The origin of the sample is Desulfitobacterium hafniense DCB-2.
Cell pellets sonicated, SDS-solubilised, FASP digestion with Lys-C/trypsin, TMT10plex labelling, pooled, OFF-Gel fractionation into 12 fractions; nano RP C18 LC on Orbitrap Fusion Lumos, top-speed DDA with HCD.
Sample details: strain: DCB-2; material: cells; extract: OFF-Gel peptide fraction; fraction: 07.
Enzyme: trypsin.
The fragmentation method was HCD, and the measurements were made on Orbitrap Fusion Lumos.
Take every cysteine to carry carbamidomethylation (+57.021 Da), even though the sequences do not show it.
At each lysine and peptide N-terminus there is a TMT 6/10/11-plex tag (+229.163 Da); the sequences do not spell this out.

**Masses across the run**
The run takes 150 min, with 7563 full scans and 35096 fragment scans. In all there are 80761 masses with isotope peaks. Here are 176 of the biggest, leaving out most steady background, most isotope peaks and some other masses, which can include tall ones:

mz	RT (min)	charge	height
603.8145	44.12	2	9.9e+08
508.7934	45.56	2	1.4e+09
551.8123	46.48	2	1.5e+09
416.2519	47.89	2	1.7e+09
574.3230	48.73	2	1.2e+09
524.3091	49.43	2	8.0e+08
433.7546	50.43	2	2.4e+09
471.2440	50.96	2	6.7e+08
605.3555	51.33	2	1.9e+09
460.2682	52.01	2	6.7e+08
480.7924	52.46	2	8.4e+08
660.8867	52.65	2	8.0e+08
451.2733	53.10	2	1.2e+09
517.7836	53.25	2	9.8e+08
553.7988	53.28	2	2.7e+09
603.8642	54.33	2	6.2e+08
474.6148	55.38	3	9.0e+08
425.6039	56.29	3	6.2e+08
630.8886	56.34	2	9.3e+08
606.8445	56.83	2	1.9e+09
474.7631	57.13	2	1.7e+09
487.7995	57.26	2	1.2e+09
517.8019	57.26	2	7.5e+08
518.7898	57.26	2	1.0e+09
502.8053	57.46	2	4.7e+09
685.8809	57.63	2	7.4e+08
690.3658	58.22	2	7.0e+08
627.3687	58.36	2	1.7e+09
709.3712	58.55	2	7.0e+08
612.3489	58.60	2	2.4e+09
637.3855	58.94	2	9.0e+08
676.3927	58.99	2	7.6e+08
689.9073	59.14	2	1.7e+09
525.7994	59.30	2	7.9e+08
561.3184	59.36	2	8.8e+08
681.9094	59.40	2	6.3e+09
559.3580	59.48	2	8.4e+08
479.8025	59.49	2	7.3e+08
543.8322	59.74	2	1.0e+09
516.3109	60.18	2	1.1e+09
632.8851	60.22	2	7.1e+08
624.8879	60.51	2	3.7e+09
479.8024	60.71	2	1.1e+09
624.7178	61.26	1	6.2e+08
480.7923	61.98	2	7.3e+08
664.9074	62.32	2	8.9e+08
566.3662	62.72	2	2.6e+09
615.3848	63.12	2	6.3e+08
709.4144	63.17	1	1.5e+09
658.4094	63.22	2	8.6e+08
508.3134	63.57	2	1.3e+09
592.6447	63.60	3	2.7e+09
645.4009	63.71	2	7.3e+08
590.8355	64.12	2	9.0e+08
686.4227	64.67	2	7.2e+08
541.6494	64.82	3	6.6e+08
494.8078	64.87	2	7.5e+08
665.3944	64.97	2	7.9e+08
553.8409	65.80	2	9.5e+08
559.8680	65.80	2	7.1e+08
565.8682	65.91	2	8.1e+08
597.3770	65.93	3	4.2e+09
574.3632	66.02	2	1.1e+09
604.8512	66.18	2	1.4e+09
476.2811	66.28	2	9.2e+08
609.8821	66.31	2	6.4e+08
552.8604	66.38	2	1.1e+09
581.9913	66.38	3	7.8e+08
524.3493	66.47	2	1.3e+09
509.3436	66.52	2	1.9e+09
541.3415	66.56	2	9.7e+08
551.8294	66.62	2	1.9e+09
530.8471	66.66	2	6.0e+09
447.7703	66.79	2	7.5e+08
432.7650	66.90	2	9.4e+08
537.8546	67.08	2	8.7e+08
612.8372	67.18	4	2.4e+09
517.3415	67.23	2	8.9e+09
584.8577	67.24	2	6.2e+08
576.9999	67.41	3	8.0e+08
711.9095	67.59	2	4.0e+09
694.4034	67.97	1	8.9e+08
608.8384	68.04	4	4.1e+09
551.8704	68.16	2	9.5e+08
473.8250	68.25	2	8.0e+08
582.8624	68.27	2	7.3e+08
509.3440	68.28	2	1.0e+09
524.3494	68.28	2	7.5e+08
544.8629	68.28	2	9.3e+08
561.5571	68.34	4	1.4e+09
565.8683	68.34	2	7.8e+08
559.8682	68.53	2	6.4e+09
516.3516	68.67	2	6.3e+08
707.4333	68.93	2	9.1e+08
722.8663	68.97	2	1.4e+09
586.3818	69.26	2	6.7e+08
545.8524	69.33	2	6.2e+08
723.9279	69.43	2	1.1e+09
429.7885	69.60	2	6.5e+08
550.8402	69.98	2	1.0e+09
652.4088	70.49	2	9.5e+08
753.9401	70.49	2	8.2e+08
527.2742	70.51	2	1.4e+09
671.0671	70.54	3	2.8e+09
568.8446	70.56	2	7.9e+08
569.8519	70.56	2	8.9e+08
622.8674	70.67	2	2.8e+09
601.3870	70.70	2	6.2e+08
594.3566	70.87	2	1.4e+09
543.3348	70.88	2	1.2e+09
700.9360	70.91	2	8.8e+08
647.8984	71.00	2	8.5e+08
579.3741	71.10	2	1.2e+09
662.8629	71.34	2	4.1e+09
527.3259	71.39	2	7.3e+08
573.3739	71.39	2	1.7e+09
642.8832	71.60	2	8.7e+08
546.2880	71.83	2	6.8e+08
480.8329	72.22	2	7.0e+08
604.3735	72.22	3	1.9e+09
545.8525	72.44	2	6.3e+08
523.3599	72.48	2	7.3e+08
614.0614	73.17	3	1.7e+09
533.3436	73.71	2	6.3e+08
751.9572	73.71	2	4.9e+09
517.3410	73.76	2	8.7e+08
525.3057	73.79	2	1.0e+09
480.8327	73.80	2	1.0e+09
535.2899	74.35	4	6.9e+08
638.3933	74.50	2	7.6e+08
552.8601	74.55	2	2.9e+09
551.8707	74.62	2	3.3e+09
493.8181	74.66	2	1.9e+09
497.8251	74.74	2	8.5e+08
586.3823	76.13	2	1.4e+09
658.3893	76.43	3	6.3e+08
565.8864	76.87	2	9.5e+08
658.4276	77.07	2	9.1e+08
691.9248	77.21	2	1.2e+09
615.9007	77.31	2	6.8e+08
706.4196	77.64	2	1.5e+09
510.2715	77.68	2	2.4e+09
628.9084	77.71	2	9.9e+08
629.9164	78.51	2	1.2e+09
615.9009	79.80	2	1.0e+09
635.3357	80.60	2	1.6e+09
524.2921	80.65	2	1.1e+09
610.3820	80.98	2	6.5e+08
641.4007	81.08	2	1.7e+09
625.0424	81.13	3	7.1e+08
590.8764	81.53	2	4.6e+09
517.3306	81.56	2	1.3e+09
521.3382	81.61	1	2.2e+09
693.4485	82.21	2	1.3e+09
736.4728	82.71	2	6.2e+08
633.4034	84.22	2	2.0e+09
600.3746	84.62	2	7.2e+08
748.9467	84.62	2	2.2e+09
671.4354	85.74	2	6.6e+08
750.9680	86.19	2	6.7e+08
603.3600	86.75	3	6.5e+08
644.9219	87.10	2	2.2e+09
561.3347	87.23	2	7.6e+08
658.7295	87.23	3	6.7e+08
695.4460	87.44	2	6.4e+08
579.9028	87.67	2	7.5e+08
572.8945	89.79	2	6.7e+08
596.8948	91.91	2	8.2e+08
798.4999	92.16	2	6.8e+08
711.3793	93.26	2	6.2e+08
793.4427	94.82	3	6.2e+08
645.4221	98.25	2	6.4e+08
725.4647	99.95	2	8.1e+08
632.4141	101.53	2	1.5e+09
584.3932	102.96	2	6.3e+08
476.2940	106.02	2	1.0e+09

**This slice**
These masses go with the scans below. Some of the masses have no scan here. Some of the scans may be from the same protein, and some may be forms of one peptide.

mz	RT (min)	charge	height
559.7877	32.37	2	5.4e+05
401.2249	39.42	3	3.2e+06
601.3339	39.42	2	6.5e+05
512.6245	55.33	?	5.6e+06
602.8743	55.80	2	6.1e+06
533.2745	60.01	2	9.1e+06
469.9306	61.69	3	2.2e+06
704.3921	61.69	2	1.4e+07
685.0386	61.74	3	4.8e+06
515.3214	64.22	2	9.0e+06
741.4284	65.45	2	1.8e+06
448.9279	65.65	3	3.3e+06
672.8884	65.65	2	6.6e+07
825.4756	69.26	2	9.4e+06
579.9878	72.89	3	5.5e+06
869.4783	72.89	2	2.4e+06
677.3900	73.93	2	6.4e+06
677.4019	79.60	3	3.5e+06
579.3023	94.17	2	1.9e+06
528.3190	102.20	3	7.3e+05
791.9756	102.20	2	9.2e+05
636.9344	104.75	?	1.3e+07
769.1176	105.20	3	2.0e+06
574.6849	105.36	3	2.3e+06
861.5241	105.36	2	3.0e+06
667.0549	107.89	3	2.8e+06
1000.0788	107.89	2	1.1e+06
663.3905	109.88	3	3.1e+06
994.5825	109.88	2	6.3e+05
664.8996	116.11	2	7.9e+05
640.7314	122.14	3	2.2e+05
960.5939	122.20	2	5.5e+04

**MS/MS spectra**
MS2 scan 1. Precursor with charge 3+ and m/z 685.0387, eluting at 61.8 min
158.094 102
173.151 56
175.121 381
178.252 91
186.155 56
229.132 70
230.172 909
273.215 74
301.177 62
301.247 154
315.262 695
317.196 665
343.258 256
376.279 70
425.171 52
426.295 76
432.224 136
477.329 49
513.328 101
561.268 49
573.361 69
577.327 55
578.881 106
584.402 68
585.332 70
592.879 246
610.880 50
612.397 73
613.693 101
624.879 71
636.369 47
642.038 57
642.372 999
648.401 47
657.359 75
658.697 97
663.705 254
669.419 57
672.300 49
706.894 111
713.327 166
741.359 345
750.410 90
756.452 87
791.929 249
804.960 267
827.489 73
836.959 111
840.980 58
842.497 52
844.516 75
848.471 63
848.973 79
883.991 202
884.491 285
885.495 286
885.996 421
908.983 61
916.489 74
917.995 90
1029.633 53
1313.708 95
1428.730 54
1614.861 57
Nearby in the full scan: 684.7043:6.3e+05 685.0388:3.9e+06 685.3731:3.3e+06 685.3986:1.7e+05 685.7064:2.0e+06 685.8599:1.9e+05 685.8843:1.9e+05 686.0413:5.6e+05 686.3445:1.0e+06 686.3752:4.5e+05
Fragment ions: 158.09 = y1-NH3 | 175.12 = y1 | 229.13 = y2-NH3 | 230.17 = cleaved tag | 315.26 = a1 | 317.20 = y3 | 343.26 = b1 | 426.30 = b2-CH4SO | 432.22 = y4 | 513.33 = b3-CH4SO | 561.27 = y5 | 573.36 = int(GSAK) | 577.33 = b3 | 612.40 = b4-CH4SO | 624.88 = b8^2+ | 663.71 = parent-CH4SO^3+ | 669.42 = b5-CH4SO | 741.36 = y7-CH4SO | 756.45 = b6-CH4SO | 827.49 = b7-CH4SO | 1313.71 = y11-CH4SO
Candidate peptides: {"IM[Oxidation]SVGSAKPM[Oxidation]EDAAR": "99%"}
Protein: Acetamidase/Formamidase (Dhaf_3981, B8FSX8)

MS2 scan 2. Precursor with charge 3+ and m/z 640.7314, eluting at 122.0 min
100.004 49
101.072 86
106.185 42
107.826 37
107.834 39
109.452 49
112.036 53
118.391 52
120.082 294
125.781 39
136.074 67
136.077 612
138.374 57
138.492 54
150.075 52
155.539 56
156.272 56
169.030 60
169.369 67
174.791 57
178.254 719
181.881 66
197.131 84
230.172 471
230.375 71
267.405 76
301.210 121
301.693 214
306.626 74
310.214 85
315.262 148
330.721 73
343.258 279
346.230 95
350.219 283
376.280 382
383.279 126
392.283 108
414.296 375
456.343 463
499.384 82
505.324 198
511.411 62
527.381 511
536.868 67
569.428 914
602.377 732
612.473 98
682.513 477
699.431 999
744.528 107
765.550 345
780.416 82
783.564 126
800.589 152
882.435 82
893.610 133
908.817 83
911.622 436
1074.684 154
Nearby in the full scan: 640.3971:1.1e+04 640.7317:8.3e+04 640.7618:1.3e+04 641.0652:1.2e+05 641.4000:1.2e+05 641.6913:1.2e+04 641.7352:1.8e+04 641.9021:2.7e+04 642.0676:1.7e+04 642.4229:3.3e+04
Fragment ions: 101.07 = immonium Q | 120.08 = immonium F | 136.08 = immonium Y | 230.17 = cleaved tag | 301.69 = y3^2+ | 315.26 = a1 | 343.26 = b1 | 350.22 = y4^2+ | 376.28 = y1 | 456.34 = b2 | 505.32 = y2 | 569.43 = b3 | 602.38 = y3 | 682.51 = b4 | 699.43 = y4 | 765.55 = b5-H2O | 783.56 = b5 | 893.61 = b6-H2O | 911.62 = b6 | 1074.68 = b7
Candidate peptides: {"ILLLTQYFPPEK": "99%"}
Protein: Glycosyl transferase group 1 (Dhaf_4499, B8FWK2)

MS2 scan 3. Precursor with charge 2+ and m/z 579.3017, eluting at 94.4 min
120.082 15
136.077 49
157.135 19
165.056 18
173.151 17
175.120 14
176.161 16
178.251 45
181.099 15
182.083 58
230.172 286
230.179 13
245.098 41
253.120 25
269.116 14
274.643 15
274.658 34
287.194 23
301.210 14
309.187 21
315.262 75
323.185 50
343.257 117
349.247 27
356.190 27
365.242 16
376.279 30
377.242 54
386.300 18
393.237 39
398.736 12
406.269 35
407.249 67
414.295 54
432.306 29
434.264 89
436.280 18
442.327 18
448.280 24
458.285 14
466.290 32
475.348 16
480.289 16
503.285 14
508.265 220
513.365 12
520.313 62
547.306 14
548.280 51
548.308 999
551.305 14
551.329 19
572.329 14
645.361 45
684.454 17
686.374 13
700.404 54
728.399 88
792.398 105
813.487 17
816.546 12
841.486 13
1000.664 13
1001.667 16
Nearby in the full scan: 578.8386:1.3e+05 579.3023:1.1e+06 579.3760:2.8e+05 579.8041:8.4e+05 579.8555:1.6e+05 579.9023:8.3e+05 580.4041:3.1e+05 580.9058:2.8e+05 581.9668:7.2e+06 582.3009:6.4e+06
Fragment ions: 120.08 = immonium F | 136.08 = immonium Y | 182.08 = y1 | 230.17 = cleaved tag | 245.10 = int(PM[Oxidation]) | 253.12 = y2 | 287.19 = b1 | 406.27 = a2 | 434.26 = b2 | 520.31 = a3 | 547.31 = parent-CH4SO^2+ | 548.31 = b3 | 645.36 = b4 | 728.40 = b5-CH4SO | 792.40 = b5 | 841.49 = b6-CH4SO
Candidate peptides: {"GFNPM[Oxidation]LAY": "99%"}
Protein: Molybdopterin oxidoreductase (Dhaf_3471, B8FQ28)

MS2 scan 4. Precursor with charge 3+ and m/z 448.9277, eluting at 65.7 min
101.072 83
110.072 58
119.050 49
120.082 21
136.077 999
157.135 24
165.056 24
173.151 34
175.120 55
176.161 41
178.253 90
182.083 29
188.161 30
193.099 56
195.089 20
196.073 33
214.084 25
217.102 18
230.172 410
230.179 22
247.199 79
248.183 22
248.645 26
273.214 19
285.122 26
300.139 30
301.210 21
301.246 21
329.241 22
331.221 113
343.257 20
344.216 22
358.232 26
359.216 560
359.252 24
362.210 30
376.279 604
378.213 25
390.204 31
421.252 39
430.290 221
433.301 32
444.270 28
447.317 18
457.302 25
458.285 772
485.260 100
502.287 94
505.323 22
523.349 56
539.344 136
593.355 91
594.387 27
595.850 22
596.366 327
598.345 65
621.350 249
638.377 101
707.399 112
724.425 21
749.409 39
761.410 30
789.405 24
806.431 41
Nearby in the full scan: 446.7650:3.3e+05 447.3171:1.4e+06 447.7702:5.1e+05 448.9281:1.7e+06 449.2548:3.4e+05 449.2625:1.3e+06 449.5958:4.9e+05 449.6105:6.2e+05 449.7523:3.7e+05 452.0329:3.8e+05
Fragment ions: 101.07 = immonium Q | 136.08 = immonium Y | 230.17 = cleaved tag | 331.22 = a1 | 359.22 = b1 | 359.25 = y1-NH3 | 376.28 = y1 | 430.29 = a2 | 458.29 = b2 | 539.34 = y2 | 593.36 = a3 | 596.37 = y3 | 621.35 = b3 | 707.40 = y4-NH3 | 724.43 = y4 | 749.41 = b4 | 789.41 = b5-NH3 | 806.43 = b5
Candidate peptides: {"EVYQGYK": "99%"}
Protein: Ribosome maturation factor RimP (rimP, B8FR10)

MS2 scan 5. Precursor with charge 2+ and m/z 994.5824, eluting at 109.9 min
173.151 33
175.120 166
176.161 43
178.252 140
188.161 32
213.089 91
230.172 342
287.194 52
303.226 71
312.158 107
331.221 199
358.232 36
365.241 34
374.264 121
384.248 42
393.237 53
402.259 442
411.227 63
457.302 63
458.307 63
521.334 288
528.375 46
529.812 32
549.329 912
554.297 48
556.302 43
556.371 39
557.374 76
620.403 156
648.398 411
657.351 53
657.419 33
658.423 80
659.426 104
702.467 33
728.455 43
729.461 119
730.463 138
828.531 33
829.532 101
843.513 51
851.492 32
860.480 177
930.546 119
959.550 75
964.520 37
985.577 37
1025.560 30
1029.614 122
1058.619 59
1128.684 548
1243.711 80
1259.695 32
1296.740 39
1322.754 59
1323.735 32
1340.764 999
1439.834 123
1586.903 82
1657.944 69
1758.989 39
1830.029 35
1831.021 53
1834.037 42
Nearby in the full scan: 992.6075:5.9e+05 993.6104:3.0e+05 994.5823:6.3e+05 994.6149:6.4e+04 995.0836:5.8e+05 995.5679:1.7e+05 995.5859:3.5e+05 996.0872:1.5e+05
Fragment ions: 175.12 = y1 | 213.09 = int(PD) | 230.17 = cleaved tag | 303.23 = a1 | 312.16 = int(VPD) | 331.22 = b1 | 374.26 = a2 | 384.25 = b2-H2O | 402.26 = b2 | 411.23 = int(VPDV) | 521.33 = a3 | 549.33 = b3 | 620.40 = a4 | 648.40 = b4 | 843.51 = y9 | 860.48 = b6 | 930.55 = y10 | 959.55 = b7 | 985.58 = parent-H2O^2+ | 1029.61 = y11 | 1058.62 = b8 | 1128.68 = y12 | 1243.71 = y13 | 1259.70 = b11 | 1322.75 = y14-H2O | 1323.74 = y14-NH3 | 1340.76 = y14 | 1439.83 = y15 | 1586.90 = y16 | 1657.94 = y17
Candidate peptides: {"TAFVPDVVSGGLGTVAIR": "99%"}
Protein: Threonylcarbamoyl-AMP synthase (Dhaf_4831, B8FZ74)

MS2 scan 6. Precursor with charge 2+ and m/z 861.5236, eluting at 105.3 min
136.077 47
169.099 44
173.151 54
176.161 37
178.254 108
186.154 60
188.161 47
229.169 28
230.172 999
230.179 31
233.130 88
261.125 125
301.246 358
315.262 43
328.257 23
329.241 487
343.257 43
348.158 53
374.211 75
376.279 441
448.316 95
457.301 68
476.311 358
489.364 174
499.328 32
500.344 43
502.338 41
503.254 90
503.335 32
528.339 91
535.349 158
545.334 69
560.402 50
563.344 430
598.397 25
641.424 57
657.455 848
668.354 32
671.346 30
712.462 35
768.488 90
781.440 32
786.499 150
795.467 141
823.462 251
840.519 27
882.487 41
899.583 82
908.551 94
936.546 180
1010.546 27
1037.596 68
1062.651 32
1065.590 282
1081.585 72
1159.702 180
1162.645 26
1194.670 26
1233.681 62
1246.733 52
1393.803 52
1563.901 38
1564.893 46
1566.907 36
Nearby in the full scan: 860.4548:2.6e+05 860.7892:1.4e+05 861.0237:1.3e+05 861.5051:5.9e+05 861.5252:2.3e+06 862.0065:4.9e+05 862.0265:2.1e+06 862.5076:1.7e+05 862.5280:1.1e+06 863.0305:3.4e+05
Fragment ions: 136.08 = immonium Y | 169.10 = int(PA) | 230.17 = cleaved tag | 233.13 = int(PY-CO) | 261.13 = int(PY) | 301.25 = a1 | 329.24 = b1 | 348.16 = int(SPY) | 374.21 = int(PYL) | 376.28 = y1 | 448.32 = a2 | 476.31 = b2 | 489.36 = y2 | 503.25 = int(PYLE) | 535.35 = a3 | 545.33 = b3-H2O | 560.40 = y3 | 563.34 = b3 | 657.46 = y4 | 671.35 = int(PYLEPA) | 768.49 = y5-H2O | 786.50 = y5 | 795.47 = a5 | 823.46 = b5 | 899.58 = y6 | 908.55 = a6 | 936.55 = b6 | 1037.60 = a7 | 1062.65 = y7 | 1065.59 = b7 | 1159.70 = y8 | 1162.65 = b8 | 1233.68 = b9 | 1246.73 = y9 | 1393.80 = y10
Candidate peptides: {"VFSPYLEPAIK": "99%"}
Protein: Acetamidase/Formamidase (Dhaf_3981, B8FSX8)

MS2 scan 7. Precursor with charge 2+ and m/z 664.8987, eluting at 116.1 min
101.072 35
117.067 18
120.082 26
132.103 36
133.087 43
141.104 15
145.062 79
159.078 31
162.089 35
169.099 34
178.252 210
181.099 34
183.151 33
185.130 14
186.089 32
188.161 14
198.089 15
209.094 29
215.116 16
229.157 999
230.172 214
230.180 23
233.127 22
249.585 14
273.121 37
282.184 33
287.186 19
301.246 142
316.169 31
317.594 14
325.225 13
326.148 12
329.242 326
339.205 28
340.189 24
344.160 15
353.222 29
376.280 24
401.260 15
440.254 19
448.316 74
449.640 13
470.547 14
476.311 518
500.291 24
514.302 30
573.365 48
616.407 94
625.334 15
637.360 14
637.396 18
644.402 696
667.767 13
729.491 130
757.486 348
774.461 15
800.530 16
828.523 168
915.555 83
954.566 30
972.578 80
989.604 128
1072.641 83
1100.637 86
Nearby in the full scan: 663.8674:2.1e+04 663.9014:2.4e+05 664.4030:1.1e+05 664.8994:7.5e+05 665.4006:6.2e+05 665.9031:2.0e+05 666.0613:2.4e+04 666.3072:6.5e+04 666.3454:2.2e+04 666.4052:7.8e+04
Fragment ions: 101.07 = immonium Q | 117.07 = int(SG-CO) | 120.08 = immonium F | 132.10 = y1 | 141.10 = int(PA-CO) | 145.06 = int(SG) | 159.08 = int(AS) | 169.10 = int(PA) | 185.13 = int(AL) | 186.09 = int(GQ) | 229.16 = y2 | 230.17 = cleaved tag | 273.12 = int(SGQ) | 282.18 = int(PAL) | 301.25 = a1 | 316.17 = int(FPA) | 329.24 = b1 | 339.21 = y3-H2O | 340.19 = y3-NH3 | 344.16 = int(ASGQ) | 353.22 = int(PALA) | 440.25 = int(PALAS) | 448.32 = a2 | 476.31 = b2 | 573.37 = b3 | 616.41 = a4 | 644.40 = b4 | 729.49 = a5 | 757.49 = b5 | 800.53 = a6 | 828.52 = b6 | 915.56 = b7 | 954.57 = b8-H2O | 972.58 = b8 | 1072.64 = a9 | 1100.64 = b9
Candidate peptides: {"VFPALASGQPL": "99%"}
Protein: Glycosyl transferase group 1 (Dhaf_4499, B8FWK2)

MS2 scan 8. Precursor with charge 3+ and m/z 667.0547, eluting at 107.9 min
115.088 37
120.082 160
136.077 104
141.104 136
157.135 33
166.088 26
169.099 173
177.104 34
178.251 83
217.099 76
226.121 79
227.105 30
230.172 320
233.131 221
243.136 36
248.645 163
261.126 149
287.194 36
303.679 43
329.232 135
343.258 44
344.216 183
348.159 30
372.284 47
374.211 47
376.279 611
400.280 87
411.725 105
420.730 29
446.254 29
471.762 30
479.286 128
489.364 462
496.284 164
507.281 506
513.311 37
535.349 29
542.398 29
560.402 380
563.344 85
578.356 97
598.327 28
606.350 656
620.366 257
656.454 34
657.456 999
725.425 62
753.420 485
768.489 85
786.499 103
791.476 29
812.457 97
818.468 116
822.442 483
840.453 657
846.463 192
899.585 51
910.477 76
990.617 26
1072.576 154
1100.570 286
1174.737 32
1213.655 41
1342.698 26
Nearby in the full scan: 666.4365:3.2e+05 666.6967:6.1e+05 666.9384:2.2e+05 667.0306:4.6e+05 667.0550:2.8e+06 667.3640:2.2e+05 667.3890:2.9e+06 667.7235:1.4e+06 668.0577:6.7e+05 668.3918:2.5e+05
Relative to scan 6, this peptide measures about 277.11 Da heavier. Shared peaks include that scan's y1, y2, y3, y4, y5 and y6. Shifted by that mass: scan 6's b1 to 606.35 (b3 here), b2 to 753.42 (b4 here), b3 to 840.45 (b5 here), b5 to 1100.57 (b7 here), b6 to 1213.66 (b8 here).
Fragment ions: 120.08 = immonium F | 136.08 = immonium Y | 141.10 = int(PA-CO) | 169.10 = int(PA) | 227.11 = int(EP) | 230.17 = cleaved tag | 233.13 = int(PY-CO) | 243.14 = int(LE) | 261.13 = int(PY) | 329.23 = y4^2+ | 344.22 = b1 | 348.16 = int(SPY) | 374.21 = int(PYL) | 376.28 = y1 | 479.29 = a2 | 489.36 = y2 | 507.28 = b2 | 560.40 = y3 | 578.36 = a3 | 606.35 = b3 | 657.46 = y4 | 725.43 = a4 | 753.42 = b4 | 768.49 = y5-H2O | 786.50 = y5 | 812.46 = a5 | 822.44 = b5-H2O | 840.45 = b5 | 899.59 = y6 | 1072.58 = a7 | 1100.57 = b7 | 1213.66 = b8 | 1342.70 = b9
Candidate peptides: {"NYVFSPYLEPAIK": "99%"}
Protein: Acetamidase/Formamidase (Dhaf_3981, B8FSX8)

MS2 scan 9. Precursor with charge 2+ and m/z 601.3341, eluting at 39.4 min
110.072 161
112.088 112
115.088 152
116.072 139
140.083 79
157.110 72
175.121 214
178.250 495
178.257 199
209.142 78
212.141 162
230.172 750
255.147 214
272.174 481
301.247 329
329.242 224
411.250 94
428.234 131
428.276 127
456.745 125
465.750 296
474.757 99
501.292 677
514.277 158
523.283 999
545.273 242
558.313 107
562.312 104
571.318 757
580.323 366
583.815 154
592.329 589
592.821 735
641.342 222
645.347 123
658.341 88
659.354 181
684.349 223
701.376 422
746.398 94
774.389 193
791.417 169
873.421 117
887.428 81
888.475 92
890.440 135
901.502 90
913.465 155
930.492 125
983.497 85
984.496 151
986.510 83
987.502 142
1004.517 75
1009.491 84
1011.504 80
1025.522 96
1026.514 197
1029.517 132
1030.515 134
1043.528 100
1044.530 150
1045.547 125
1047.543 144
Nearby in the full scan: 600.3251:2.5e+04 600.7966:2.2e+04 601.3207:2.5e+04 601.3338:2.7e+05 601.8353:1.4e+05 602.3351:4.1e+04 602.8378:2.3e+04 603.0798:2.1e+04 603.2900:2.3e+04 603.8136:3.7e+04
Fragment ions: 112.09 = immonium R-NH3 | 157.11 = y1-H2O | 175.12 = y1 | 230.17 = cleaved tag | 255.15 = y2-NH3 | 272.17 = y2 | 301.25 = a1 | 329.24 = b1 | 411.25 = y3-NH3 | 428.28 = y3 | 456.75 = b7-H2O^2+ | 465.75 = b7^2+ | 501.29 = b3 | 514.28 = b8^2+ | 558.31 = b4 | 592.33 = parent-H2O^2+ | 592.82 = parent-NH3^2+ | 645.35 = b5 | 684.35 = y6-NH3 | 701.38 = y6 | 746.40 = a6 | 774.39 = b6 | 873.42 = y8 | 913.47 = b7-NH3 | 930.49 = b7
Candidate peptides: {"VGDGSERPR": "99%"}
Protein: Glycosyl transferase group 1 (Dhaf_4499, B8FWK2)

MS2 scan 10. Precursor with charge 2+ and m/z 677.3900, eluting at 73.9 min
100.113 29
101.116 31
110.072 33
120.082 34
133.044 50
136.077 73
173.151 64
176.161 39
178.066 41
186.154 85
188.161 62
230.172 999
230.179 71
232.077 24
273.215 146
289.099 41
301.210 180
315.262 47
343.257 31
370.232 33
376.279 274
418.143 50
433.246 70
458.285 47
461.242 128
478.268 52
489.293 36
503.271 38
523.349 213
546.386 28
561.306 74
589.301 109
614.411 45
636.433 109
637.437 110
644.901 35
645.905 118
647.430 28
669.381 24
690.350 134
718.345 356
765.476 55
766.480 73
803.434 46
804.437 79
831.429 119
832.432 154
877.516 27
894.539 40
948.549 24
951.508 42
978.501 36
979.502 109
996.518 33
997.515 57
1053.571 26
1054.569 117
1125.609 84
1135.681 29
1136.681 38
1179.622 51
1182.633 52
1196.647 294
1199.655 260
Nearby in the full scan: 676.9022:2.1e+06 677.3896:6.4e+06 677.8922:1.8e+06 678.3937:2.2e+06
Fragment ions: 120.08 = immonium F | 133.04 = immonium C(cam) | 230.17 = cleaved tag | 273.22 = a1 | 301.21 = b1 | 376.28 = y1 | 418.14 = int(CQE) | 433.25 = a2 | 461.24 = b2 | 523.35 = y2 | 561.31 = a3 | 589.30 = b3 | 636.43 = y3 | 690.35 = a4 | 718.35 = b4 | 765.48 = y4 | 803.43 = a5 | 831.43 = b5 | 978.50 = b6 | 1053.57 = y6
Candidate peptides: {"ACQEIFK": "99%"}
Protein: Threonylcarbamoyl-AMP synthase (Dhaf_4831, B8FZ74)

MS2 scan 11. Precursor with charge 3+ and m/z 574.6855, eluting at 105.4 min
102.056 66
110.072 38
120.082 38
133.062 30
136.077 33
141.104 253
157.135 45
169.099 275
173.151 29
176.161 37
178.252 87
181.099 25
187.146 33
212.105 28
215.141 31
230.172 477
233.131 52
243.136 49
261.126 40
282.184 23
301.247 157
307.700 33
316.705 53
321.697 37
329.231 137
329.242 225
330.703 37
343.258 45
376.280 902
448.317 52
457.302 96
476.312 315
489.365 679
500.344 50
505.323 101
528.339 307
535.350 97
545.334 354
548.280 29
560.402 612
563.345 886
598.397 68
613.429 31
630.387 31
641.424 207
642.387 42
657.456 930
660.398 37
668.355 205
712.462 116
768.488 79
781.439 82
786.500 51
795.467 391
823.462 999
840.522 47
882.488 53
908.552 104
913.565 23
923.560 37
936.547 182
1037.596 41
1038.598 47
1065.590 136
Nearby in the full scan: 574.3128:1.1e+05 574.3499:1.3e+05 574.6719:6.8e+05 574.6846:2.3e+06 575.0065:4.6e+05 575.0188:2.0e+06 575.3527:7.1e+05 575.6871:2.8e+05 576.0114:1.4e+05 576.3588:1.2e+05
The same neutral mass as scan 6, in a different charge state and at about the same time. The peaks in common include that scan's b5, b6, b7, y1, y2, y3, y4 and y5.
Fragment ions: 102.06 = immonium E | 120.08 = immonium F | 136.08 = immonium Y | 141.10 = int(PA-CO) | 169.10 = int(PA) | 215.14 = int(LE-CO) | 230.17 = cleaved tag | 233.13 = int(PY-CO) | 243.14 = int(LE) | 261.13 = int(PY) | 282.18 = int(PAI) | 301.25 = a1 | 329.23 = y4^2+ | 329.24 = b1 | 376.28 = y1 | 448.32 = a2 | 476.31 = b2 | 489.37 = y2 | 535.35 = a3 | 545.33 = b3-H2O | 560.40 = y3 | 563.35 = b3 | 642.39 = b4-H2O | 657.46 = y4 | 660.40 = b4 | 768.49 = y5-H2O | 786.50 = y5 | 795.47 = a5 | 823.46 = b5 | 908.55 = a6 | 936.55 = b6 | 1037.60 = a7 | 1038.60 = a7 isotope | 1065.59 = b7
Candidate peptides: {"VFSPYLEPAIK": "99%"}
Protein: Acetamidase/Formamidase (Dhaf_3981, B8FSX8)

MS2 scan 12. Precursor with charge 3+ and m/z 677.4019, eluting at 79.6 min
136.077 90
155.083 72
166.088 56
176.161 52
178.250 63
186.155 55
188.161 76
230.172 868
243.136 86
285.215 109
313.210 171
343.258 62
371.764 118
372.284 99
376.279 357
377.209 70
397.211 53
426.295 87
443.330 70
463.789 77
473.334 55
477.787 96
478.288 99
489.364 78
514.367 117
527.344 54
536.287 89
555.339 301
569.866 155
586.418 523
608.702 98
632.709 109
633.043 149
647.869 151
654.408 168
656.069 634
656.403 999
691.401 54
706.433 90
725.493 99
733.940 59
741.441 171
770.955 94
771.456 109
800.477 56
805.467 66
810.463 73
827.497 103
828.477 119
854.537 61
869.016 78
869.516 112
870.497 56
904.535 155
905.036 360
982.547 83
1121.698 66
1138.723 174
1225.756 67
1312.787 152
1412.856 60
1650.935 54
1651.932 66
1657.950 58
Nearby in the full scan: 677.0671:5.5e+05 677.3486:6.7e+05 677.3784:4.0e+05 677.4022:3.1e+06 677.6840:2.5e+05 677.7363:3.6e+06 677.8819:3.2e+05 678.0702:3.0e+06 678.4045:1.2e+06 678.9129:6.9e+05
Fragment ions: 230.17 = cleaved tag | 371.76 = y4^2+ | 376.28 = y1 | 377.21 = b1 | 397.21 = int(PGLE) | 426.30 = b2-CH4SO | 489.36 = y2 | 555.34 = b3-CH4SO | 569.87 = y8^2+ | 586.42 = y3 | 654.41 = b4-CH4SO | 656.07 = parent-CH4SO^3+ | 656.40 = parent-CH4SO^3+ isotope | 706.43 = y11^2+ | 725.49 = y4-NH3 | 741.44 = b5-CH4SO | 770.96 = y12^2+ | 771.46 = y12^2+ isotope | 827.50 = y13^2+ | 828.48 = b6-CH4SO | 854.54 = y5-NH3 | 982.55 = b8-CH4SO | 1121.70 = y8-NH3 | 1138.72 = y8 | 1225.76 = y9 | 1312.79 = y10
Candidate peptides: {"M[Oxidation]LEVSSPGLERPLK": "99%"}
Protein: Ribosome maturation factor RimP (rimP, B8FR10)

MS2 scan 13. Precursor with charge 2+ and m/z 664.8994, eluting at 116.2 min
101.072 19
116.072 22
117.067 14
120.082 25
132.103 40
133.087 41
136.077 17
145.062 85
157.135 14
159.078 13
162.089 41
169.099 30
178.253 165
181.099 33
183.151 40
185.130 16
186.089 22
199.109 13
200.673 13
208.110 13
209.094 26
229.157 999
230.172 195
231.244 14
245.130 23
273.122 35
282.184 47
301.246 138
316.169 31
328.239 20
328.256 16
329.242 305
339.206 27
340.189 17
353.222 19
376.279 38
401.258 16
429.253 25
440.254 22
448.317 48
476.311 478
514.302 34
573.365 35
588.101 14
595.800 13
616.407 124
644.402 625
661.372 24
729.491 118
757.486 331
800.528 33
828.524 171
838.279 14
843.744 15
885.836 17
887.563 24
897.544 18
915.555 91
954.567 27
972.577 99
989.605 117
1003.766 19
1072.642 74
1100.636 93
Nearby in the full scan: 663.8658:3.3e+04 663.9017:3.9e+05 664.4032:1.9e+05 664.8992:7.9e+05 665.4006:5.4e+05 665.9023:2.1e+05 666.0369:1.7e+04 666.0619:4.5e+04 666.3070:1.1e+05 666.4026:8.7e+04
The same precursor as scan 7 and at about the same time. Recurring here: that scan's b4, b5, b6, b7, b8, b9, y1 and y2.
Fragment ions: 101.07 = immonium Q | 117.07 = int(SG-CO) | 120.08 = immonium F | 132.10 = y1 | 145.06 = int(SG) | 157.14 = int(AL-CO) | 159.08 = int(AS) | 169.10 = int(PA) | 185.13 = int(AL) | 186.09 = int(GQ) | 229.16 = y2 | 230.17 = cleaved tag | 245.13 = int(FP) | 273.12 = int(SGQ) | 282.18 = int(PAL) | 301.25 = a1 | 316.17 = int(FPA) | 329.24 = b1 | 339.21 = y3-H2O | 340.19 = y3-NH3 | 353.22 = int(PALA) | 429.25 = int(FPAL) | 440.25 = int(PALAS) | 448.32 = a2 | 476.31 = b2 | 573.37 = b3 | 616.41 = a4 | 644.40 = b4 | 729.49 = a5 | 757.49 = b5 | 800.53 = a6 | 828.52 = b6 | 887.56 = a7 | 897.54 = b7-H2O | 915.56 = b7 | 954.57 = b8-H2O | 972.58 = b8 | 1072.64 = a9 | 1100.64 = b9
Candidate peptides: {"VFPALASGQPL": "99%"}
Protein: Glycosyl transferase group 1 (Dhaf_4499, B8FWK2)

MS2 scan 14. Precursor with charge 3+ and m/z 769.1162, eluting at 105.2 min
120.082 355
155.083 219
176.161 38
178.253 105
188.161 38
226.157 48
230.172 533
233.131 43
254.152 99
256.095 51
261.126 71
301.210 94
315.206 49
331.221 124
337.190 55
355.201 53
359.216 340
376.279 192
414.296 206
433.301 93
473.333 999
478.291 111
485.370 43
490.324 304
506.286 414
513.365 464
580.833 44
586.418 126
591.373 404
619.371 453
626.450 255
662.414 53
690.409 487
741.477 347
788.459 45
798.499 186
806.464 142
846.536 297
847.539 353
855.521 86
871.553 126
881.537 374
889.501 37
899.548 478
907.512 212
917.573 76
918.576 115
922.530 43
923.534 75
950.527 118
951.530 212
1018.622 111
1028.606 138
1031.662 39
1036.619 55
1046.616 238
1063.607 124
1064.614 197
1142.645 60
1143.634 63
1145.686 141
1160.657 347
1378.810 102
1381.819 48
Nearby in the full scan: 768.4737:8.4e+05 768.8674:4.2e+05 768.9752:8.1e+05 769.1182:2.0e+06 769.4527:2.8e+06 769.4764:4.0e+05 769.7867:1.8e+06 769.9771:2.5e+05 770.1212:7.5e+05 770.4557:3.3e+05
Fragment ions: 120.08 = immonium F | 155.08 = int(PG) | 230.17 = cleaved tag | 254.15 = int(VPG) | 301.21 = b1 | 355.20 = int(PGVT) | 376.28 = y1 | 414.30 = b2 | 433.30 = y2 | 485.37 = a3 | 490.32 = y3 | 513.37 = b3 | 580.83 = y10^2+ | 591.37 = y4 | 626.45 = b4 | 741.48 = b5 | 788.46 = y6-H2O | 798.50 = b6 | 806.46 = y6 | 871.55 = a7 | 881.54 = b7-H2O | 889.50 = y7-H2O | 899.55 = b7 | 907.51 = y7 | 1018.62 = a8 | 1028.61 = b8-H2O | 1046.62 = b8 | 1063.61 = y9 | 1142.65 = y10-H2O | 1143.63 = y10-NH3 | 1145.69 = b9 | 1160.66 = y10
Candidate peptides: {"ALVIDGTFVPGVTNTTGGK": "99%"}
Protein: Uroporphyrinogen decarboxylase (URO-D) domain-containing protein (Dhaf_1897, B8FQP8)

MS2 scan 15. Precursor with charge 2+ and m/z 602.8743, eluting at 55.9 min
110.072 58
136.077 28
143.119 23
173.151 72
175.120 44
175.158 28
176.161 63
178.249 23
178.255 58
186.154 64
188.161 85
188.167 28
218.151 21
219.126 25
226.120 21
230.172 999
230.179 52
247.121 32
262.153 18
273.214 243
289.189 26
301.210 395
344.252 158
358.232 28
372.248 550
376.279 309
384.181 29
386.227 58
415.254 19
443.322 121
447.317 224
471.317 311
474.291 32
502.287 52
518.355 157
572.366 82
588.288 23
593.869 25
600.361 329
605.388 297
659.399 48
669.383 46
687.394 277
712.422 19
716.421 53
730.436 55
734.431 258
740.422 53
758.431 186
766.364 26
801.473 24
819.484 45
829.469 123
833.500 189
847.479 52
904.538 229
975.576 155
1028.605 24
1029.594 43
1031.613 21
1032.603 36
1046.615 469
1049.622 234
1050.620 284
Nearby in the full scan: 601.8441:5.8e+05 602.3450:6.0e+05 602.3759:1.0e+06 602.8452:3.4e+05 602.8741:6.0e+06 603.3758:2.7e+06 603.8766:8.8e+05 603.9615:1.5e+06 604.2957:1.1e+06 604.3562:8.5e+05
Fragment ions: 230.17 = cleaved tag | 273.21 = a1 | 301.21 = b1 | 344.25 = a2 | 372.25 = b2 | 376.28 = y1 | 443.32 = a3 | 447.32 = y2 | 471.32 = b3 | 518.36 = y3 | 572.37 = a4 | 593.87 = parent-H2O^2+ | 600.36 = b4 | 605.39 = y4 | 659.40 = a5 | 669.38 = b5-H2O | 687.39 = b5 | 716.42 = y5-H2O | 730.44 = a6 | 734.43 = y5 | 740.42 = b6-H2O | 758.43 = b6 | 801.47 = a7 | 829.47 = b7 | 833.50 = y6 | 904.54 = y7
Candidate peptides: {"AAVESAAK": "99%"}
Protein: Uncharacterized protein (Dhaf_1524, B8FP51)

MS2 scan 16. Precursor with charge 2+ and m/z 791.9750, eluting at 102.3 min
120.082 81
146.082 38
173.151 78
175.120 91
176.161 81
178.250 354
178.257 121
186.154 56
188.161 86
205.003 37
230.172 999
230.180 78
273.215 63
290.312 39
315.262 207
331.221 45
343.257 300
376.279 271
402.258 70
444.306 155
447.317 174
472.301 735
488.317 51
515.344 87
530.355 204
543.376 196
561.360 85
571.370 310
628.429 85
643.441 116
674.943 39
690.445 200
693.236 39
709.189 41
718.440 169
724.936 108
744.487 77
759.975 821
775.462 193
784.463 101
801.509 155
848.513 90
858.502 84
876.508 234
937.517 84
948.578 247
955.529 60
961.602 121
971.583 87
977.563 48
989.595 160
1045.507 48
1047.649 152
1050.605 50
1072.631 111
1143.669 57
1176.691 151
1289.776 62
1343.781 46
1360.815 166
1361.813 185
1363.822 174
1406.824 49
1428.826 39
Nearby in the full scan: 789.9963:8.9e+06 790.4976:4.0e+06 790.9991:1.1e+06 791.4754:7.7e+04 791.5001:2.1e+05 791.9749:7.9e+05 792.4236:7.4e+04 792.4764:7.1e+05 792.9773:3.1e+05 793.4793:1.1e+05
Fragment ions: 120.08 = immonium F | 230.17 = cleaved tag | 315.26 = a1 | 343.26 = b1 | 376.28 = y1 | 444.31 = a2 | 447.32 = y2 | 472.30 = b2 | 530.36 = y3-CH4SO | 543.38 = a3 | 571.37 = b3 | 643.44 = y4-CH4SO | 690.45 = a4 | 718.44 = b4 | 744.49 = y5-CH4SO | 759.98 = parent-CH4SO^2+ | 775.46 = b5 | 801.51 = y6-CH4SO | 848.51 = a6 | 858.50 = b6-H2O | 876.51 = b6 | 948.58 = y7-CH4SO | 961.60 = a7 | 971.58 = b7-H2O | 989.60 = b7 | 1047.65 = y8-CH4SO | 1072.63 = b8-CH4SO | 1143.67 = b9-CH4SO | 1176.69 = y9-CH4SO
Candidate peptides: {"LEVFGTLM[Oxidation]AK": "99%"}
Protein: Dihydropteroate synthase DHPS (Dhaf_4612, B8FXL2)

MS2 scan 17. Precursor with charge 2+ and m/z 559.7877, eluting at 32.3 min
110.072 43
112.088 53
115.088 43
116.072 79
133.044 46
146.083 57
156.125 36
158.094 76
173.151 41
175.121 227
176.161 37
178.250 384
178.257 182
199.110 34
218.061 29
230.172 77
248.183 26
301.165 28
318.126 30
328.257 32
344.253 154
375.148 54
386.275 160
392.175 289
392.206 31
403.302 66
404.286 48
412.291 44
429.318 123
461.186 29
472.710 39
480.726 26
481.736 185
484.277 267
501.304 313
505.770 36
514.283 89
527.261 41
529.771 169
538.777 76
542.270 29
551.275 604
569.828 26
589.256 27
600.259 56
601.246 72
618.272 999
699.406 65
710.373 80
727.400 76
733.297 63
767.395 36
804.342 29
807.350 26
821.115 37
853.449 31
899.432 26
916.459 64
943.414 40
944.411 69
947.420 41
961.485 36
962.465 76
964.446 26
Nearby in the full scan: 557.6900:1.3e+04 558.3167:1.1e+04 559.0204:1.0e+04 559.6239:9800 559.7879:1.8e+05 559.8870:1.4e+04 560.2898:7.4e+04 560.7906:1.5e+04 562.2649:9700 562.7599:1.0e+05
Fragment ions: 112.09 = immonium R-NH3 | 133.04 = immonium C(cam) | 158.09 = y1-NH3 | 175.12 = y1 | 218.06 = int(GC) | 230.17 = cleaved tag | 318.13 = y2-NH3 | 375.15 = y3-NH3 | 386.28 = b1 | 392.18 = y3 | 484.28 = b2-NH3 | 501.30 = b2 | 551.28 = parent-NH3^2+ | 600.26 = y5-H2O | 601.25 = y5-NH3 | 618.27 = y5 | 699.41 = a4 | 710.37 = b4-NH3 | 727.40 = b4 | 733.30 = y6 | 767.40 = b5-NH3
Candidate peptides: {"RDPEGCR": "90%"}
Protein: Glycosyl transferase group 1 (Dhaf_4499, B8FWK2)

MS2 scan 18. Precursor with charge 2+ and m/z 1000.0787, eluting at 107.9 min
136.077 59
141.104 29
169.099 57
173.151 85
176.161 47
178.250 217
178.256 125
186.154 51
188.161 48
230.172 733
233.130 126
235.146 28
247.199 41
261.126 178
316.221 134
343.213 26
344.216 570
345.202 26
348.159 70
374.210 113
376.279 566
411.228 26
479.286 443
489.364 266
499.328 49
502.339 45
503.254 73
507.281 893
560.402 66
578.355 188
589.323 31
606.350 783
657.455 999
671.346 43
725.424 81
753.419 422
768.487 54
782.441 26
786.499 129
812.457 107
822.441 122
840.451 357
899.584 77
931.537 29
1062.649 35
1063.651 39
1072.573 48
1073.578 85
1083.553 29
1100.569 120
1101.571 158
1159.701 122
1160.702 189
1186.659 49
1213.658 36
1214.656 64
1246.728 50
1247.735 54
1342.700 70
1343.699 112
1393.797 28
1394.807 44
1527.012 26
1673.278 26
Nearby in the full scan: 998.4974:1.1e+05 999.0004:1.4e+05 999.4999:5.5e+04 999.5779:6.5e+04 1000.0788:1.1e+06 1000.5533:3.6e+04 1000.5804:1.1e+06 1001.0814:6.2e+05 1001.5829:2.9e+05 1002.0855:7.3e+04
Same neutral mass as scan 8, in a different charge state and at about the same time. Shared peaks include that scan's b8, b9, y1, y2, y3, y4, y5 and y6.
Fragment ions: 136.08 = immonium Y | 141.10 = int(PA-CO) | 169.10 = int(PA) | 230.17 = cleaved tag | 233.13 = int(PY-CO) | 261.13 = int(PY) | 316.22 = a1 | 344.22 = b1 | 348.16 = int(SPY) | 374.21 = int(PYL) | 376.28 = y1 | 411.23 = int(LEPA) | 479.29 = a2 | 489.36 = y2 | 503.25 = int(PYLE) | 507.28 = b2 | 560.40 = y3 | 578.36 = a3 | 589.32 = b3-NH3 | 606.35 = b3 | 657.46 = y4 | 671.35 = int(PYLEPA) | 725.42 = a4 | 753.42 = b4 | 768.49 = y5-H2O | 786.50 = y5 | 812.46 = a5 | 822.44 = b5-H2O | 840.45 = b5 | 899.58 = y6 | 1062.65 = y7 | 1063.65 = y7 isotope | 1072.57 = a7 | 1083.55 = b7-NH3 | 1100.57 = b7 | 1101.57 = b7 isotope | 1159.70 = y8 | 1213.66 = b8 | 1246.73 = y9 | 1247.74 = y9 isotope | 1342.70 = b9 | 1343.70 = b9 isotope | 1393.80 = y10 | 1394.81 = y10 isotope
Candidate peptides: {"NYVFSPYLEPAIK": "99%"}
Protein: Acetamidase/Formamidase (Dhaf_3981, B8FSX8)

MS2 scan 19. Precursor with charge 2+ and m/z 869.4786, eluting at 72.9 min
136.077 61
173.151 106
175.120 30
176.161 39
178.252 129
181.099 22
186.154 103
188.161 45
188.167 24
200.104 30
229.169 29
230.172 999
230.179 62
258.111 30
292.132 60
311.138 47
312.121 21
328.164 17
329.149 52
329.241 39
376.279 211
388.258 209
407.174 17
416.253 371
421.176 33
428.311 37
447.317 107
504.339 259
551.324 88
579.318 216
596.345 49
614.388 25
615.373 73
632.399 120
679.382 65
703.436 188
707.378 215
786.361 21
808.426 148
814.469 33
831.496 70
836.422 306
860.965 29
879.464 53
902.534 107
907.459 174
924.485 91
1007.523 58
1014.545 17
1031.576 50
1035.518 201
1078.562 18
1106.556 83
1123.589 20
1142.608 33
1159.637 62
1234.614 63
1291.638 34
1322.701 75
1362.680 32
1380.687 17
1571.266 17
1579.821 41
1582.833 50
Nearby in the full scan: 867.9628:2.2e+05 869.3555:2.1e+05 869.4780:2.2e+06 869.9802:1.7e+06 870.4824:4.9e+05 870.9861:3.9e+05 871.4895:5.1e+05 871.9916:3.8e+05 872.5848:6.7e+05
Fragment ions: 136.08 = immonium Y | 200.10 = int(AQ) | 230.17 = cleaved tag | 258.11 = int(QE) | 292.13 = int(YQ) | 311.14 = int(QEA-H2O) | 328.16 = int(QAQ) | 329.15 = int(QEA) | 376.28 = y1 | 388.26 = a1 | 416.25 = b1 | 421.18 = int(YQE) | 447.32 = y2 | 504.34 = y3 | 551.32 = a2 | 579.32 = b2 | 614.39 = y4-H2O | 615.37 = y4-NH3 | 632.40 = y4 | 679.38 = a3 | 703.44 = y5 | 707.38 = b3 | 808.43 = a4 | 814.47 = y6-NH3 | 831.50 = y6 | 836.42 = b4 | 860.97 = parent-NH3^2+ | 879.46 = a5 | 902.53 = y7 | 907.46 = b5 | 1007.52 = a6 | 1014.55 = y8-NH3 | 1031.58 = y8 | 1035.52 = b6 | 1078.56 = a7 | 1106.56 = b7 | 1142.61 = y9-NH3 | 1159.64 = y9 | 1234.61 = b8 | 1291.64 = b9 | 1322.70 = y10 | 1362.68 = b10
Candidate peptides: {"WYQEAQAQGAK": "99%"}
Protein: Molybdopterin oxidoreductase (Dhaf_3471, B8FQ28)

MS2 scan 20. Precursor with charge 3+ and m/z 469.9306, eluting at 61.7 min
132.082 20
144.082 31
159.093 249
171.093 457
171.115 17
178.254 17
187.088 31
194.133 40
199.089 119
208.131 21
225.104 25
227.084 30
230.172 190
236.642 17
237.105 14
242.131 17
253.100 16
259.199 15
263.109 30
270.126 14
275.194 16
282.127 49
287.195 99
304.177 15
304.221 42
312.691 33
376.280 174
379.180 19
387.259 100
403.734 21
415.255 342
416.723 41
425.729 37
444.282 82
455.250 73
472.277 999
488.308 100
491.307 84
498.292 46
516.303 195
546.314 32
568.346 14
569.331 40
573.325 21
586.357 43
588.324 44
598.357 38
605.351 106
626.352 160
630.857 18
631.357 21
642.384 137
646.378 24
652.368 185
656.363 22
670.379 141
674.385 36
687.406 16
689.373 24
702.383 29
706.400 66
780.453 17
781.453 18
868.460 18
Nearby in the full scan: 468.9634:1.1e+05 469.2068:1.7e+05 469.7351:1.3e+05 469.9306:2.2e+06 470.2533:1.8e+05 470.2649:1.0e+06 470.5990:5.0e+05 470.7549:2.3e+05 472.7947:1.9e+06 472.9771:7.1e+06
Fragment ions: 159.09 = immonium W | 230.17 = cleaved tag | 259.20 = a1 | 287.20 = b1 | 376.28 = y1 | 387.26 = a2 | 415.26 = b2 | 488.31 = a3 | 491.31 = y2 | 498.29 = b3-H2O | 516.30 = b3 | 588.32 = y3-NH3 | 605.35 = y3 | 674.39 = a4 | 689.37 = y4-NH3 | 702.38 = b4 | 706.40 = y4
Candidate peptides: {"GQTWTNDK": "99%"}
Protein: Acetamidase/Formamidase (Dhaf_3981, B8FSX8)

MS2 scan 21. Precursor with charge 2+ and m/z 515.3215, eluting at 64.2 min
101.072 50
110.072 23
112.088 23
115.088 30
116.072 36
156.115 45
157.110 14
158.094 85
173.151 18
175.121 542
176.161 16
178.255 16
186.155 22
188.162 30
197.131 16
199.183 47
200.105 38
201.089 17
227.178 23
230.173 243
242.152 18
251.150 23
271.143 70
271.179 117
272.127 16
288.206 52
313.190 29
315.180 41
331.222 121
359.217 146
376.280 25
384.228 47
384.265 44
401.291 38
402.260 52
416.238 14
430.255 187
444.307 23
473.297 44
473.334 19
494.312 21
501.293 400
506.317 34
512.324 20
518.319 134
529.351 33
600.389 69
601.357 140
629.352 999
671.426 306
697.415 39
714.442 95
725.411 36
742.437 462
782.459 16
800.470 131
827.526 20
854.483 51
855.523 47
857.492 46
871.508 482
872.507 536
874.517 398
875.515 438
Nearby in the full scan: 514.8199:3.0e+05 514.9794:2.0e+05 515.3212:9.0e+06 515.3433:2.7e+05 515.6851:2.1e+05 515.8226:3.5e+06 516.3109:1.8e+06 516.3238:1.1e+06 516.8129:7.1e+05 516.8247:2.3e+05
Fragment ions: 101.07 = immonium Q | 112.09 = immonium R-NH3 | 157.11 = y1-H2O | 158.09 = y1-NH3 | 175.12 = y1 | 199.18 = int(LI-CO) | 200.11 = int(AQ) | 227.18 = int(LI) | 230.17 = cleaved tag | 242.15 = int(QL) | 271.14 = int(AAQ) | 271.18 = y2-NH3 | 288.21 = y2 | 313.19 = int(AQL) | 331.22 = a1 | 359.22 = b1 | 384.23 = int(AAQL) | 384.27 = y3-NH3 | 401.29 = y3 | 402.26 = a2 | 430.26 = b2 | 473.30 = a3 | 501.29 = b3 | 506.32 = parent-H2O^2+ | 512.32 = y4-NH3 | 529.35 = y4 | 600.39 = y5 | 601.36 = a4 | 629.35 = b4 | 671.43 = y6 | 714.44 = a5 | 725.41 = b5-NH3 | 742.44 = b5 | 827.53 = a6 | 855.52 = b6
Candidate peptides: {"EAAQLIR": "99%"}
Protein: Threonylcarbamoyl-AMP synthase (Dhaf_4831, B8FZ74)

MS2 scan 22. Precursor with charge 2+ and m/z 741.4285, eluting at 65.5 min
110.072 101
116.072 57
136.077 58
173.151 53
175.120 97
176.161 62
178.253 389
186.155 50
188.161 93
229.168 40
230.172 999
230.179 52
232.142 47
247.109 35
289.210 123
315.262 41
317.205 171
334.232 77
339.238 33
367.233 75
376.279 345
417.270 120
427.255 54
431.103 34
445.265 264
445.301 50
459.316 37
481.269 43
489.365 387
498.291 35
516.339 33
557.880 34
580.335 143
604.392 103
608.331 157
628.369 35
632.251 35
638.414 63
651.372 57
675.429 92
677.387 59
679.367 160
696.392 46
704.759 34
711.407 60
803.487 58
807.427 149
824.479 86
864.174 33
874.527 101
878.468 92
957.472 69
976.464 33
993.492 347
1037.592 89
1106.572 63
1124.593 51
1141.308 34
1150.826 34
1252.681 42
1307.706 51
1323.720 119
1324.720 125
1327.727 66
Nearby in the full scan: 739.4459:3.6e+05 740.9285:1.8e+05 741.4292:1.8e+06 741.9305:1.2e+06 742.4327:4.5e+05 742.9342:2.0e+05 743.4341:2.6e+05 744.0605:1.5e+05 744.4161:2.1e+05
Fragment ions: 136.08 = immonium Y | 230.17 = cleaved tag | 289.21 = a1 | 317.21 = b1 | 376.28 = y1 | 417.27 = a2 | 427.26 = b2-H2O | 445.27 = b2 | 489.37 = y2 | 580.34 = a3 | 604.39 = y3 | 608.33 = b3 | 651.37 = a4 | 675.43 = y4 | 679.37 = b4 | 803.49 = y5 | 807.43 = b5 | 874.53 = y6 | 878.47 = b6 | 976.46 = b7-NH3 | 993.49 = b7 | 1037.59 = y7 | 1106.57 = b8
Candidate peptides: {"SQYAQADLK": "99%"}
Protein: Uroporphyrinogen decarboxylase (URO-D) domain-containing protein (Dhaf_1897, B8FQP8)

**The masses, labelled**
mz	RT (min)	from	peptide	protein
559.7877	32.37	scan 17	RDPEGCR	Glycosyl transferase group 1 (B8FWK2)
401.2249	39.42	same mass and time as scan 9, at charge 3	VGDGSERPR	Glycosyl transferase group 1 (B8FWK2)
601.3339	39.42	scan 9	VGDGSERPR	Glycosyl transferase group 1 (B8FWK2)
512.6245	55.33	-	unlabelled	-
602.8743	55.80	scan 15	AAVESAAK	Uncharacterized protein (B8FP51)
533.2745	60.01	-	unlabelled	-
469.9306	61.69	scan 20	GQTWTNDK	Acetamidase/Formamidase (B8FSX8)
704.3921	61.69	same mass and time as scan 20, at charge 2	GQTWTNDK	Acetamidase/Formamidase (B8FSX8)
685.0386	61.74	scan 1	IM[Oxidation]SVGSAKPM[Oxidation]EDAAR	Acetamidase/Formamidase (B8FSX8)
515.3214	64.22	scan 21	EAAQLIR	Threonylcarbamoyl-AMP synthase (B8FZ74)
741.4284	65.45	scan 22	SQYAQADLK	Uroporphyrinogen decarboxylase (URO-D) domain-containing protein (B8FQP8)
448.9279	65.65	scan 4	EVYQGYK	rimP
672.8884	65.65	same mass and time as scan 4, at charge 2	EVYQGYK	rimP
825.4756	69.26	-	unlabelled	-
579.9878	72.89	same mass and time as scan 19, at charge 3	WYQEAQAQGAK	Molybdopterin oxidoreductase (B8FQ28)
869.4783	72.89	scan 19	WYQEAQAQGAK	Molybdopterin oxidoreductase (B8FQ28)
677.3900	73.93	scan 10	ACQEIFK	Threonylcarbamoyl-AMP synthase (B8FZ74)
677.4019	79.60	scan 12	M[Oxidation]LEVSSPGLERPLK	rimP
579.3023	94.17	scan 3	GFNPM[Oxidation]LAY	Molybdopterin oxidoreductase (B8FQ28)
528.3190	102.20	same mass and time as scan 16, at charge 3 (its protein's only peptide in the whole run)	LEVFGTLM[Oxidation]AK	Dihydropteroate synthase DHPS (B8FXL2) (rests on one peptide)
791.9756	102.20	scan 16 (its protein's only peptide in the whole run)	LEVFGTLM[Oxidation]AK	Dihydropteroate synthase DHPS (B8FXL2) (rests on one peptide)
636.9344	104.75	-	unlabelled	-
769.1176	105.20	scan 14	ALVIDGTFVPGVTNTTGGK	Uroporphyrinogen decarboxylase (URO-D) domain-containing protein (B8FQP8)
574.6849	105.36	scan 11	VFSPYLEPAIK	Acetamidase/Formamidase (B8FSX8)
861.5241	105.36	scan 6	VFSPYLEPAIK	Acetamidase/Formamidase (B8FSX8)
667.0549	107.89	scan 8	NYVFSPYLEPAIK	Acetamidase/Formamidase (B8FSX8)
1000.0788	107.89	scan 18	NYVFSPYLEPAIK	Acetamidase/Formamidase (B8FSX8)
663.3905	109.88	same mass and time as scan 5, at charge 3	TAFVPDVVSGGLGTVAIR	Threonylcarbamoyl-AMP synthase (B8FZ74)
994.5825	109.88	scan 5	TAFVPDVVSGGLGTVAIR	Threonylcarbamoyl-AMP synthase (B8FZ74)
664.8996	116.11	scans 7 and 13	VFPALASGQPL	Glycosyl transferase group 1 (B8FWK2)
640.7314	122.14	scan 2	ILLLTQYFPPEK	Glycosyl transferase group 1 (B8FWK2)
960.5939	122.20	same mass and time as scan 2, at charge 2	ILLLTQYFPPEK	Glycosyl transferase group 1 (B8FWK2)

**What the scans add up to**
- Scans 1, 6, 8, 11, 18 and 20: 4 peptides of Acetamidase/Formamidase (Dhaf_3981, B8FSX8). These scans cover residues 12-24, 129-136 and 241-255 of its 311 residues.
- Scans 2, 7, 9, 13 and 17: 4 peptides of Glycosyl transferase group 1 (Dhaf_4499, B8FWK2). These scans cover residues 3-14, 260-268, 320-330 and 368-374 of its 408 residues.
- Scans 3 and 19: 2 peptides of Molybdopterin oxidoreductase (Dhaf_3471, B8FQ28). These scans cover residues 229-239 and 637-644 of its 778 residues.
- Scans 4 and 12: 2 peptides of Ribosome maturation factor RimP (rimP, B8FR10). These scans cover residues 75-88 and 107-113 of its 152 residues.
- Scans 5, 10 and 21: 3 peptides of Threonylcarbamoyl-AMP synthase (Dhaf_4831, B8FZ74). These scans cover residues 20-26, 50-56 and 106-123 of its 348 residues.
- Scans 14 and 22: 2 peptides of Uroporphyrinogen decarboxylase (URO-D) domain-containing protein (Dhaf_1897, B8FQP8). These scans cover residues 74-92 and 340-348 of its 368 residues.